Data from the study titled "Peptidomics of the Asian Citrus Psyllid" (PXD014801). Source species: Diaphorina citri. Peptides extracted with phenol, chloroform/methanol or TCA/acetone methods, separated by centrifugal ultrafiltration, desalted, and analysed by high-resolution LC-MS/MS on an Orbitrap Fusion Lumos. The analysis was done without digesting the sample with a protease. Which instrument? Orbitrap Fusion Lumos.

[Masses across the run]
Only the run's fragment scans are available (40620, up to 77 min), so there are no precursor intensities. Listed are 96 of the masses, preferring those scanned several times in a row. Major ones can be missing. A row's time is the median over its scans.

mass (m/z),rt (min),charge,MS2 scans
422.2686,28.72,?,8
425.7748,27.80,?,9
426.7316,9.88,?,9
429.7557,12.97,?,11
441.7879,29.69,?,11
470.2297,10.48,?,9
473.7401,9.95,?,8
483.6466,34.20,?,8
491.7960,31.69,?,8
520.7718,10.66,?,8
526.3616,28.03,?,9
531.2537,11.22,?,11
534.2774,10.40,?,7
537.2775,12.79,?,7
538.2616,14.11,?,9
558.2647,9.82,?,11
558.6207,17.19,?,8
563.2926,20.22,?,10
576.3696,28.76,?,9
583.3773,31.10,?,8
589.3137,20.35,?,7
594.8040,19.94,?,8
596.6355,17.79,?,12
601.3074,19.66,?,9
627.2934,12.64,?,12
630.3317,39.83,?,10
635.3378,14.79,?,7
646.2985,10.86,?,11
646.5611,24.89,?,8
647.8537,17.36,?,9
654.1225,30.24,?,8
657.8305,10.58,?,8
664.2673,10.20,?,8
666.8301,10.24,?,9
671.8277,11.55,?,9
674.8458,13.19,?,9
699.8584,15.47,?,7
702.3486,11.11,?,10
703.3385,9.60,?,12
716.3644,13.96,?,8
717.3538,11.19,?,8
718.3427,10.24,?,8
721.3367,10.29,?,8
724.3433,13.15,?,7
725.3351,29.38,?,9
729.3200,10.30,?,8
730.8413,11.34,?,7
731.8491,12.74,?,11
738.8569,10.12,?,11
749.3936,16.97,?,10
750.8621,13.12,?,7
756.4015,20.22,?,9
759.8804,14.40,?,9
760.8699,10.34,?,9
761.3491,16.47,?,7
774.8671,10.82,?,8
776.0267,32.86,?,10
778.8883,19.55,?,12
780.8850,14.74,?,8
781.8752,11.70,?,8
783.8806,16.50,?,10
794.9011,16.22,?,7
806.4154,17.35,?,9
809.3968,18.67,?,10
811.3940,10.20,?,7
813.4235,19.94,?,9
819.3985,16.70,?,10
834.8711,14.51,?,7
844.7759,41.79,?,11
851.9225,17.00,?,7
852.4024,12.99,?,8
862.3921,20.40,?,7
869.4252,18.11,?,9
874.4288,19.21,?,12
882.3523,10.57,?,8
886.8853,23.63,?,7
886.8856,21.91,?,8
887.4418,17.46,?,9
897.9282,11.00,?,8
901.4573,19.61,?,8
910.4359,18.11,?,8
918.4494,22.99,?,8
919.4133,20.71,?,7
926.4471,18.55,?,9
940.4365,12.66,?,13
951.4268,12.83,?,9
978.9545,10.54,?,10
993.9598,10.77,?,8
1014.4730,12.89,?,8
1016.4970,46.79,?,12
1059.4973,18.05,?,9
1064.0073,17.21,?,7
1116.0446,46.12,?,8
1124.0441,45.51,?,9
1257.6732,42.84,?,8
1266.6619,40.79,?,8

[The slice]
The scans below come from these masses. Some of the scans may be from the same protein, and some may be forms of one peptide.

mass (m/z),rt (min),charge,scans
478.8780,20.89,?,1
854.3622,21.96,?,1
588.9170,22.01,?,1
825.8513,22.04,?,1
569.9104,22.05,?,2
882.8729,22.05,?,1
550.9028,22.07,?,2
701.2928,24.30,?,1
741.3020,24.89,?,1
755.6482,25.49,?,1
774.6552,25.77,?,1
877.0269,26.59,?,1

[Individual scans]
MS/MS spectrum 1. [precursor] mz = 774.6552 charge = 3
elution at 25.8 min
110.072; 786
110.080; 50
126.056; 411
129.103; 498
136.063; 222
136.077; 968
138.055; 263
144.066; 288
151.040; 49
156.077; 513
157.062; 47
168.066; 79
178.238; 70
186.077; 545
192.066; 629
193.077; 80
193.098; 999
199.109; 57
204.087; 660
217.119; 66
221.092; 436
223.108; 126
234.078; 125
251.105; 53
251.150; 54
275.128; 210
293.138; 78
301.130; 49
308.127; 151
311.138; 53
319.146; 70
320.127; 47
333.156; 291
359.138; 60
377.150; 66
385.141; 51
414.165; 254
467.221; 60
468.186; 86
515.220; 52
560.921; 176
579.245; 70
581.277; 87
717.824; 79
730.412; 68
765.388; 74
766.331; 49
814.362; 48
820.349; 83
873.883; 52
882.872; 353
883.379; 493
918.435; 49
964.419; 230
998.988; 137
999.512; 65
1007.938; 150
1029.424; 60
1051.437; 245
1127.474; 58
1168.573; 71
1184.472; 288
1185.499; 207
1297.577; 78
Peak annotations: y(1) = 156.077, y(2) = 293.138, y(6) = 820.349, y(9) = 1127.474, y(10) = 1184.472, y(11) = 1297.577, y(12)^2+ = 717.824, y(16)^2+ = 882.872, y(17)^2+ = 964.419, y(18)^2+ = 1007.938, y(19)^2+ = 1051.437, b(2) = 221.092, b(3) = 308.127, y(2)-18 = 275.128, y(16)-18^2+ = 873.883, b(4)-18 = 377.150, a(2) = 193.098, YS-28 internal = 223.108, YS internal = 251.105, HL internal = 251.150, YH internal = 301.130, immonium H = 110.072, immonium Y = 136.077, y(16)^2+ 13C = 883.379
Match: GYSSYGGSEHLGGSYSYNYHH
Probability correct: 99%
Source protein: Tetra-peptide repeat homeobox protein 1-like (LOC103521109, A0A3Q0JKU1)

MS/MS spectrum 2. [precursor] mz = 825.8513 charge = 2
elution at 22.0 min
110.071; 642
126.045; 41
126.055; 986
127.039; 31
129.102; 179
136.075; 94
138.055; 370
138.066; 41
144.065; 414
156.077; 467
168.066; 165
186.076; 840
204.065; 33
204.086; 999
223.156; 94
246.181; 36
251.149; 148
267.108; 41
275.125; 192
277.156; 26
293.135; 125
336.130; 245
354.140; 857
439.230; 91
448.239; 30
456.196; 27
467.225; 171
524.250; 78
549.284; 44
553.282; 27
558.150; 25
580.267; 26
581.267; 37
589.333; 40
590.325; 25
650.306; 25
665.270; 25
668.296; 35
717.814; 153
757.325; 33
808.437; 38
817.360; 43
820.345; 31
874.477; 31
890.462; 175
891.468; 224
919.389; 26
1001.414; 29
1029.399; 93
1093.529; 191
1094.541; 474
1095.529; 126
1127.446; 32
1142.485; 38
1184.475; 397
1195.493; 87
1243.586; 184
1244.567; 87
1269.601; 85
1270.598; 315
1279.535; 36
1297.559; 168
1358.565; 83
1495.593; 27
Relative to scan 1, the neutral mass is about 671.26 Da lighter. Shared peaks include that scan's y(1), y(2), y(6), y(10), y(11) and y(12)^2+.
Peak annotations: y(1) = 156.077, y(2) = 293.135, y(3) = 456.196, y(6) = 820.345, y(9) = 1127.446, y(10) = 1184.475, y(11) = 1297.559, y(12)^2+ = 717.814, b(3) = 354.140, b(4) = 467.225, b(5) = 524.250, b(6) = 581.267, b(7) = 668.296, b(11) = 1195.493, b(12) = 1358.565, y(1)-18 = 138.066, y(2)-18 = 275.125, y(11)-18 = 1279.535, b(3)-18 = 336.130, a(4) = 439.230, immonium H = 110.071, immonium Y = 136.075
Match: SEHLGGSYSYNYHH
Probability correct: 99%
Source protein: Tetra-peptide repeat homeobox protein 1-like (LOC103521109, A0A3Q0JKU1)

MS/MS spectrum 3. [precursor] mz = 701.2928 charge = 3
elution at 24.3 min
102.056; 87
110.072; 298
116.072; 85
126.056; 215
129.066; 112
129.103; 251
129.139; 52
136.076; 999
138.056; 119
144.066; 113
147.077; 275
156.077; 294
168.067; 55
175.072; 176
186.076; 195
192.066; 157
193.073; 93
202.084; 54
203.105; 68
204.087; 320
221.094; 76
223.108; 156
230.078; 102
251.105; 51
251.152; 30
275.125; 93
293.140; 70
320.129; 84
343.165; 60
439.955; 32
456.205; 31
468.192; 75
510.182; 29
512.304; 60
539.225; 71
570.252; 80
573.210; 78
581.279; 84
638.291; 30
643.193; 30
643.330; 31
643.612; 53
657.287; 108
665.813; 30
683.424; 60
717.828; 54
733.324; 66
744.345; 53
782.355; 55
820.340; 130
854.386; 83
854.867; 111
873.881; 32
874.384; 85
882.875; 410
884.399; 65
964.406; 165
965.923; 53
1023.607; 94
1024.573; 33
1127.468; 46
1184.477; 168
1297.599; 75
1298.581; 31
Compared with scan 1, this peptide measures about 220.09 Da lighter. Recurring here: scan 1's y(1), y(2), y(6), y(9), y(10), y(16)^2+ and y(17)^2+.
Peak annotations: y(1) = 156.077, y(2) = 293.140, y(3) = 456.205, y(6) = 820.340, y(9) = 1127.468, y(10) = 1184.477, y(16)^2+ = 882.875, y(17)^2+ = 964.406, b(2) = 175.072, y(2)-18 = 275.125, b(3)-18 = 320.129, a(2) = 147.077, GGS internal = 202.084, YG internal = 221.094, SY-28 internal = 223.108, SY internal = 251.105, HL internal = 251.152, immonium E = 102.056, immonium H = 110.072, immonium Y = 136.076
Match: SSYGGSEHLGGSYSYNYHH
Probability correct: 99%
Source protein: Tetra-peptide repeat homeobox protein 1-like (LOC103521109, A0A3Q0JKU1)

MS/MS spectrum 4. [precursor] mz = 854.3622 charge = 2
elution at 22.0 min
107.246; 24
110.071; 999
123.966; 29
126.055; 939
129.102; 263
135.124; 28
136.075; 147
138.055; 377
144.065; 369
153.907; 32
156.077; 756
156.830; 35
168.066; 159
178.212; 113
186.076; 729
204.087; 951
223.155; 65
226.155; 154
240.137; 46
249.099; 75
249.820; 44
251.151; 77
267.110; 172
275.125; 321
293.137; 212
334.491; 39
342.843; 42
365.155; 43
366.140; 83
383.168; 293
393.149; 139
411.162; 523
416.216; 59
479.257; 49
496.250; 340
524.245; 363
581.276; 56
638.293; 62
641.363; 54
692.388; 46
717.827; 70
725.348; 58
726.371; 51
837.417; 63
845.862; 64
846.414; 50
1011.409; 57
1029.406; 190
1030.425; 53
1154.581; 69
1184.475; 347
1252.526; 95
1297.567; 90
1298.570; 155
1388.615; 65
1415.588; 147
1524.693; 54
Against scan 2, the neutral mass is about 57.02 Da heavier. Recurring here: scan 2's y(1), y(2), y(10), y(11) and y(12)^2+. Shifted by that mass: that scan's b(3) to 411.162 (b(4) here), b(4) to 524.245 (b(5) here), b(5) to 581.276 (b(6) here), b(6) to 638.293 (b(7) here), b(11) to 1252.526 (b(12) here).
Peak annotations: y(1) = 156.077, y(2) = 293.137, y(10) = 1184.475, y(11) = 1297.567, y(12)^2+ = 717.827, b(4) = 411.162, b(5) = 524.245, b(6) = 581.276, b(7) = 638.293, b(12) = 1252.526, b(13) = 1415.588, y(2)-18 = 275.125, b(4)-18 = 393.149, a(4) = 383.168, a(5) = 496.250, precursor-17^2+ = 845.862, immonium H = 110.071, immonium Y = 136.075
Match: GSEHLGGSYSYNYHH
Probability correct: 99%
Source protein: Tetra-peptide repeat homeobox protein 1-like (LOC103521109, A0A3Q0JKU1)

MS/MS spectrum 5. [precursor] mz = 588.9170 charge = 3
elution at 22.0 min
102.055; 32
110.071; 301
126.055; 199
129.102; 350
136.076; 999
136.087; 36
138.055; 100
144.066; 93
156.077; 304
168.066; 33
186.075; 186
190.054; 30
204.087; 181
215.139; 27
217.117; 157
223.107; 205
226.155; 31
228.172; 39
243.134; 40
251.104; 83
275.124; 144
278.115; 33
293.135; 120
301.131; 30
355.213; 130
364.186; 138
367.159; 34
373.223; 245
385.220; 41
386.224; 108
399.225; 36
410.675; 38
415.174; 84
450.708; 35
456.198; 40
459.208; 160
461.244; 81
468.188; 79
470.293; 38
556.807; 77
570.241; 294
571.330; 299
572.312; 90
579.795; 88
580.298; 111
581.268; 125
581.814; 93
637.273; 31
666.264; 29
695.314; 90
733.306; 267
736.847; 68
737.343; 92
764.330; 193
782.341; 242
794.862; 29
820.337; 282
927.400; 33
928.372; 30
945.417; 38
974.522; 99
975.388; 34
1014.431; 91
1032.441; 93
Compared with scan 4, the neutral mass is about 57.02 Da heavier. Shared peaks include scan 4's y(1) and y(2). Moved by the same mass: scan 4's b(4) to 468.188 (b(5) here), b(5) to 581.268 (b(6) here), b(7) to 695.314 (b(8) here).
Peak annotations: y(1) = 156.077, y(2) = 293.135, y(3) = 456.198, y(4) = 570.241, y(5) = 733.306, y(5)^2+ = 367.159, y(6) = 820.337, y(6)^2+ = 410.675, b(5) = 468.188, b(6) = 581.268, b(8) = 695.314, b(9) = 782.341, b(10) = 945.417, b(11) = 1032.441, y(2)-18 = 275.124, b(9)-18 = 764.330, b(10)-18 = 927.400, b(11)-18 = 1014.431, SY-28 internal = 223.107, SY internal = 251.104, YN internal = 278.115, YH internal = 301.131, NYH internal = 415.174, immonium E = 102.055, immonium H = 110.071, immonium Y = 136.076
Match: GGSEHLGGSYSYNYHH
Probability correct: 99%
Source protein: Tetra-peptide repeat homeobox protein 1-like (LOC103521109, A0A3Q0JKU1)

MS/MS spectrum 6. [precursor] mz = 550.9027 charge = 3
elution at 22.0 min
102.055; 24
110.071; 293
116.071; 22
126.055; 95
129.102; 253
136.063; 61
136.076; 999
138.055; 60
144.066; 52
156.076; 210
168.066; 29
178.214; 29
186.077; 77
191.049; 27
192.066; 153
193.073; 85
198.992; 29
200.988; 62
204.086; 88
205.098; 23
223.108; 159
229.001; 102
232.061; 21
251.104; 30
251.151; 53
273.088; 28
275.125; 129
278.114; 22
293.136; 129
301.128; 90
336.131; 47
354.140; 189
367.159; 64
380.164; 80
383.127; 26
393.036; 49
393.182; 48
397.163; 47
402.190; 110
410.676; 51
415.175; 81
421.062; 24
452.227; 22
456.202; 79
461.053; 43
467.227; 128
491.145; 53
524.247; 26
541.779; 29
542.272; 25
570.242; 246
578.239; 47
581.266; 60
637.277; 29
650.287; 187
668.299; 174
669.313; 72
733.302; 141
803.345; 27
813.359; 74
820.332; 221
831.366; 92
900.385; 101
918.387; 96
Same neutral mass as scan 2, in a different charge state and at about the same time. Shared peaks include scan 2's b(4), b(5), b(6), b(7), y(1), y(2), y(3) and y(6).
Peak annotations: y(1) = 156.076, y(2) = 293.136, y(3) = 456.202, y(4) = 570.242, y(5) = 733.302, y(5)^2+ = 367.159, y(6) = 820.332, y(6)^2+ = 410.676, b(3) = 354.140, b(4) = 467.227, b(5) = 524.247, b(6) = 581.266, b(7) = 668.299, b(8) = 831.366, b(9) = 918.387, y(2)-18 = 275.125, b(3)-18 = 336.131, b(7)-18 = 650.287, b(8)-18 = 813.359, b(9)-18 = 900.385, SY-28 internal = 223.108, SY internal = 251.104, HL internal = 251.151, YN internal = 278.114, YH internal = 301.128, NYH internal = 415.175, YNYH internal = 578.239, immonium E = 102.055, immonium H = 110.071, immonium Y = 136.076
Match: SEHLGGSYSYNYHH
Probability correct: 99%
Source protein: Tetra-peptide repeat homeobox protein 1-like (LOC103521109, A0A3Q0JKU1)

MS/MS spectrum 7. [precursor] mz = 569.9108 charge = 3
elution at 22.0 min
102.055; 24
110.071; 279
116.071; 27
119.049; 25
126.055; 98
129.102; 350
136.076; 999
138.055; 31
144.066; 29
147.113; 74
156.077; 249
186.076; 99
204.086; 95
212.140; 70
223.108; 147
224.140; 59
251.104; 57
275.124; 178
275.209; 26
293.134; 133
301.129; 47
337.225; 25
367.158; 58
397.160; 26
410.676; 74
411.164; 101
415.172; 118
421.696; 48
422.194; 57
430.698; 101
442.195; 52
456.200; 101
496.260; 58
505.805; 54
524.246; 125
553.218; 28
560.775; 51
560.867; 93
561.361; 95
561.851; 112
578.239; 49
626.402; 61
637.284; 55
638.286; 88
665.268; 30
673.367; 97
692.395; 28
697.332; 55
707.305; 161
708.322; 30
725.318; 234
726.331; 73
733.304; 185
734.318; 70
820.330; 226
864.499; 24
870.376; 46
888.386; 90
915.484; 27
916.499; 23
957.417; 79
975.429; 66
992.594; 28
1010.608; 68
Same neutral mass as scan 4, in a different charge state and at about the same time. Recurring here: that scan's b(4), b(5), b(7), y(1) and y(2).
Peak annotations: y(1) = 156.077, y(2) = 293.134, y(3) = 456.200, y(5) = 733.304, y(5)^2+ = 367.158, y(6) = 820.330, y(6)^2+ = 410.676, b(4) = 411.164, b(5) = 524.246, b(7) = 638.286, b(8) = 725.318, b(9) = 888.386, b(10) = 975.429, y(2)-18 = 275.124, y(4)-17 = 553.218, b(8)-18 = 707.305, b(9)-18 = 870.376, b(10)-18 = 957.417, SY-28 internal = 223.108, SY internal = 251.104, YH internal = 301.129, NYH internal = 415.172, YNYH internal = 578.239, immonium E = 102.055, immonium H = 110.071, immonium Y = 136.076
Match: GSEHLGGSYSYNYHH
Probability correct: 99%
Source protein: Tetra-peptide repeat homeobox protein 1-like (LOC103521109, A0A3Q0JKU1)

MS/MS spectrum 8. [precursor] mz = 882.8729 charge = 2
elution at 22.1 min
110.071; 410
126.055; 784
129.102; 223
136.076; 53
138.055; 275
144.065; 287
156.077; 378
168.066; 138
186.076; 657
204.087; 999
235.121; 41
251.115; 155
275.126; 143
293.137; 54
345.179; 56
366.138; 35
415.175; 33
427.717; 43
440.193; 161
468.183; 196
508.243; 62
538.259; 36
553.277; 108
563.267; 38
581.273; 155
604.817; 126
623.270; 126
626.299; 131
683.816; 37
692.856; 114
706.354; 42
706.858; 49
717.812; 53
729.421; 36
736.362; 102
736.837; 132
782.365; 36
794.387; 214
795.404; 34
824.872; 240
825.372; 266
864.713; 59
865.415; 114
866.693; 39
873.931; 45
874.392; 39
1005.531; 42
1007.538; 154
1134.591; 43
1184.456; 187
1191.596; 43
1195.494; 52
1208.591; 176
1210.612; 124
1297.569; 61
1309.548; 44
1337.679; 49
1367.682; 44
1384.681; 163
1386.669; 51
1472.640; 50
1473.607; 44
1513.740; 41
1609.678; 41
Same neutral mass as scan 5, in a different charge state and at about the same time. Shared peaks include scan 5's b(5), b(6), y(1) and y(2).
Peak annotations: y(1) = 156.077, y(2) = 293.137, y(10) = 1184.456, y(11) = 1297.569, y(12)^2+ = 717.812, b(5) = 468.183, b(6) = 581.273, b(12) = 1195.494, b(13) = 1309.548, b(15) = 1609.678, y(2)-18 = 275.126, b(6)-18 = 563.267, a(5) = 440.193, a(6) = 553.277, immonium H = 110.071, immonium Y = 136.076
Match: GGSEHLGGSYSYNYHH
Probability correct: 90%
Source protein: Tetra-peptide repeat homeobox protein 1-like (LOC103521109, A0A3Q0JKU1)

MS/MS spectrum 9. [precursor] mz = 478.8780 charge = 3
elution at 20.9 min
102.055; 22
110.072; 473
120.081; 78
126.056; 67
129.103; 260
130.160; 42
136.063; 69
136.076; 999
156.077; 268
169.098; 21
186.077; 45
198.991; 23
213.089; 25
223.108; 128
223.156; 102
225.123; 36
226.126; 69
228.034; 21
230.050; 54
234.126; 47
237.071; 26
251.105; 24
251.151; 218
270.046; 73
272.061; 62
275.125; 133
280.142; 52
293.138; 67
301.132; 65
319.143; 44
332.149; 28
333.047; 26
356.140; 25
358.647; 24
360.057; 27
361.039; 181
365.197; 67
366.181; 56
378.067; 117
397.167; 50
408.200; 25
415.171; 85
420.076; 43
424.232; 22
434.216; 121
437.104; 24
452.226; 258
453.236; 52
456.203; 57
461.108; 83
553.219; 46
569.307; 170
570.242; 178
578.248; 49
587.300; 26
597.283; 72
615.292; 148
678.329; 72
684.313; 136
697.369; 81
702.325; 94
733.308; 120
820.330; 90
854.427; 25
Relative to scan 6, the neutral mass is about 216.07 Da lighter. Shared peaks include that scan's y(1), y(2), y(3), y(4), y(5) and y(6). Shifted by that mass: scan 6's b(4) to 251.151 (b(2) here), b(6) to 365.197 (b(4) here), b(7) to 452.226 (b(5) here), b(8) to 615.292 (b(6) here), b(9) to 702.325 (b(7) here).
Peak annotations: y(1) = 156.077, y(2) = 293.138, y(3) = 456.203, y(4) = 570.242, y(5) = 733.308, y(6) = 820.330, b(2) = 251.151, b(4) = 365.197, b(5) = 452.226, b(6) = 615.292, b(7) = 702.325, y(2)-18 = 275.125, y(4)-17 = 553.219, y(5)-17^2+ = 358.647, b(5)-18 = 434.216, b(6)-18 = 597.283, b(7)-18 = 684.313, a(2) = 223.156, a(5) = 424.232, a(6) = 587.300, SY-28 internal = 223.108, SY internal = 251.105, YH internal = 301.132, NYH internal = 415.171, immonium H = 110.072, immonium Y = 136.076
Match: HLGGSYSYNYHH
Probability correct: 99%
Source protein: Tetra-peptide repeat homeobox protein 1-like (LOC103521109, A0A3Q0JKU1)

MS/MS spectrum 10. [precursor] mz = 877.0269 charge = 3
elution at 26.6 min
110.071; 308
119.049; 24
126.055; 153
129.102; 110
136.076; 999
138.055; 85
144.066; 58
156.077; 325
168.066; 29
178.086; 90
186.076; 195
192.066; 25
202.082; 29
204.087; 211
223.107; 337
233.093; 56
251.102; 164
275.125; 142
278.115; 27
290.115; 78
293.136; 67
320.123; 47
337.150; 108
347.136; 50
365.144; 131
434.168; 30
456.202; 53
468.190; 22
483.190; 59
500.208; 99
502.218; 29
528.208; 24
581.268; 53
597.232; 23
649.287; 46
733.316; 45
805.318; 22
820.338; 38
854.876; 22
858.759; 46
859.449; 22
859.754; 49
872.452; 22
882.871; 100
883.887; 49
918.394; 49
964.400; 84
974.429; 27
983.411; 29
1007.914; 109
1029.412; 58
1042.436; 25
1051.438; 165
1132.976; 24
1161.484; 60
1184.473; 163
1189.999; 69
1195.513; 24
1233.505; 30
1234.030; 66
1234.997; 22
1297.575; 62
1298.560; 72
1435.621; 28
Compared with scan 1, the neutral mass is about 307.12 Da heavier. Recurring here: that scan's y(1), y(2), y(6), y(10), y(11), y(16)^2+, y(17)^2+ and y(19)^2+. Moved by the same mass, divided by the ion's charge: that scan's b(2) to 528.208 (b(5) here), y(18)^2+ to 1161.484 (y(21)^2+ here).
Peak annotations: y(1) = 156.077, y(2) = 293.136, y(3) = 456.202, y(5) = 733.316, y(6) = 820.338, y(7) = 983.411, y(10) = 1184.473, y(11) = 1297.575, y(11)^2+ = 649.287, y(16)^2+ = 882.871, y(17)^2+ = 964.400, y(18)^2+ = 1007.914, y(19)^2+ = 1051.438, y(20)^2+ = 1132.976, y(21)^2+ = 1161.484, y(22)^2+ = 1189.999, y(23)^2+ = 1233.505, b(2) = 251.102, b(4) = 365.144, b(5) = 528.208, y(2)-18 = 275.125, y(7)-18^2+ = 483.190, y(19)-18^2+ = 1042.436, b(2)-18 = 233.093, b(3)-18 = 290.115, b(4)-18 = 347.136, b(6)-18 = 597.232, a(2) = 223.107, a(4) = 337.150, SGG internal = 202.082, YN internal = 278.115, immonium H = 110.071, immonium Y = 136.076
Match: YSGGYSSYGGSEHLGGSYSYNYHH
Probability correct: 99%
Source protein: Tetra-peptide repeat homeobox protein 1-like (LOC103521109, A0A3Q0JKU1)

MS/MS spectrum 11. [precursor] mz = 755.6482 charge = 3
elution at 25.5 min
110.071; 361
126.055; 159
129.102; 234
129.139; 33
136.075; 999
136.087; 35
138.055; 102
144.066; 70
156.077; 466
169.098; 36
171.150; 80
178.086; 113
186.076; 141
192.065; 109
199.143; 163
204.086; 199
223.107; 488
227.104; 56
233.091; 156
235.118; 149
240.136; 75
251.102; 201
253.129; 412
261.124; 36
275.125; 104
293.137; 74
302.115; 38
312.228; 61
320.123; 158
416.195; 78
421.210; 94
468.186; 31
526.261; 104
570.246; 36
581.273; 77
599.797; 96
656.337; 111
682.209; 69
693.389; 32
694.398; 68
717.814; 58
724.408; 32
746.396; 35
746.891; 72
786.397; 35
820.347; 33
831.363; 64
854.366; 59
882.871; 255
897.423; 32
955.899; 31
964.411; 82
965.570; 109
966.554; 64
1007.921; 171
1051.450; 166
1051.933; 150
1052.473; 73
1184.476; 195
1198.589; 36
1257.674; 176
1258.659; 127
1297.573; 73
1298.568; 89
Relative to scan 1, the neutral mass is about 57.02 Da lighter. Shared peaks include scan 1's y(6), y(10), y(11), y(12)^2+, y(16)^2+, y(17)^2+, y(18)^2+ and y(19)^2+. Moved by the same mass: scan 1's b(3) to 251.102 (b(2) here).
Peak annotations: y(1) = 156.077, y(2) = 293.137, y(4) = 570.246, y(6) = 820.347, y(10) = 1184.476, y(11) = 1297.573, y(12)^2+ = 717.814, y(15)^2+ = 854.366, y(16)^2+ = 882.871, y(17)^2+ = 964.411, y(18)^2+ = 1007.921, y(19)^2+ = 1051.450, b(2) = 251.102, y(2)-18 = 275.125, y(17)-17^2+ = 955.899, b(2)-18 = 233.091, b(3)-18 = 320.123, a(2) = 223.107, immonium H = 110.071, immonium Y = 136.075, y(11) 13C = 1298.568
Match: YSSYGGSEHLGGSYSYNYHH
Probability correct: 99%
Source protein: Tetra-peptide repeat homeobox protein 1-like (LOC103521109, A0A3Q0JKU1)

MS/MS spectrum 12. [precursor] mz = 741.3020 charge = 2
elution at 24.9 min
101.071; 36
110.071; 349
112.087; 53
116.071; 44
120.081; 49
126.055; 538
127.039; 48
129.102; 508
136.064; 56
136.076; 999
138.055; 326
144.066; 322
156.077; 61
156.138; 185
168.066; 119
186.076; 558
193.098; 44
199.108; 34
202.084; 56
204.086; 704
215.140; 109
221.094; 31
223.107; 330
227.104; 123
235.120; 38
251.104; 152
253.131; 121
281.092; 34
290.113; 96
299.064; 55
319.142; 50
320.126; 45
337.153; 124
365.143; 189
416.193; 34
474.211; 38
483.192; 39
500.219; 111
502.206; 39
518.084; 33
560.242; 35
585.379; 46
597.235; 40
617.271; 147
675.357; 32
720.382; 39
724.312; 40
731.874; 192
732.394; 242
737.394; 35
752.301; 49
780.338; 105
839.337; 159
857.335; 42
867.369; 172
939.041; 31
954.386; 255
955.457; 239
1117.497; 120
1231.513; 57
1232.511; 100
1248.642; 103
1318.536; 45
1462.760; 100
Peak annotations: y(1) = 116.071, y(2) = 253.131, y(3) = 416.193, y(5) = 560.242, y(6) = 617.271, y(7) = 780.338, y(8) = 867.369, y(9) = 954.386, y(12) = 1231.513, y(13) = 1318.536, b(2) = 251.104, b(4) = 365.143, y(2)-18 = 235.120, b(3)-18 = 290.113, b(6)-18 = 597.235, a(2) = 223.107, a(4) = 337.153, SGG internal = 202.084, immonium H = 110.071, immonium Y = 136.076
Match: YSGGYSSYGGSYHP
Probability correct: 99%
Source protein: Tetra-peptide repeat homeobox protein 1-like (LOC103521109, A0A3Q0JKU1)

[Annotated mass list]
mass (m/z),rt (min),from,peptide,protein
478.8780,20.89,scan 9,HLGGSYSYNYHH,Tetra-peptide repeat homeobox protein 1-like (A0A3Q0JKU1)
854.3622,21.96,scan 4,GSEHLGGSYSYNYHH,Tetra-peptide repeat homeobox protein 1-like (A0A3Q0JKU1)
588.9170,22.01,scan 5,GGSEHLGGSYSYNYHH,Tetra-peptide repeat homeobox protein 1-like (A0A3Q0JKU1)
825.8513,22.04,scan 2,SEHLGGSYSYNYHH,Tetra-peptide repeat homeobox protein 1-like (A0A3Q0JKU1)
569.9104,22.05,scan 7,GSEHLGGSYSYNYHH,Tetra-peptide repeat homeobox protein 1-like (A0A3Q0JKU1)
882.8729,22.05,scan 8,GGSEHLGGSYSYNYHH,Tetra-peptide repeat homeobox protein 1-like (A0A3Q0JKU1)
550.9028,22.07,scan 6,SEHLGGSYSYNYHH,Tetra-peptide repeat homeobox protein 1-like (A0A3Q0JKU1)
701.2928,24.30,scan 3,SSYGGSEHLGGSYSYNYHH,Tetra-peptide repeat homeobox protein 1-like (A0A3Q0JKU1)
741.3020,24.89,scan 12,YSGGYSSYGGSYHP,Tetra-peptide repeat homeobox protein 1-like (A0A3Q0JKU1)
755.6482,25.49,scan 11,YSSYGGSEHLGGSYSYNYHH,Tetra-peptide repeat homeobox protein 1-like (A0A3Q0JKU1)
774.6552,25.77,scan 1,GYSSYGGSEHLGGSYSYNYHH,Tetra-peptide repeat homeobox protein 1-like (A0A3Q0JKU1)
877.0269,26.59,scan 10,YSGGYSSYGGSEHLGGSYSYNYHH,Tetra-peptide repeat homeobox protein 1-like (A0A3Q0JKU1)

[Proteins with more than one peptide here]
- Scans 1, 2, 3, 4, 5, 6, 7, 8, 9, 10, 11 and 12: 9 peptides of Tetra-peptide repeat homeobox protein 1-like (LOC103521109, A0A3Q0JKU1). These scans cover residues 252-265 and 424-447 of its 447 residues.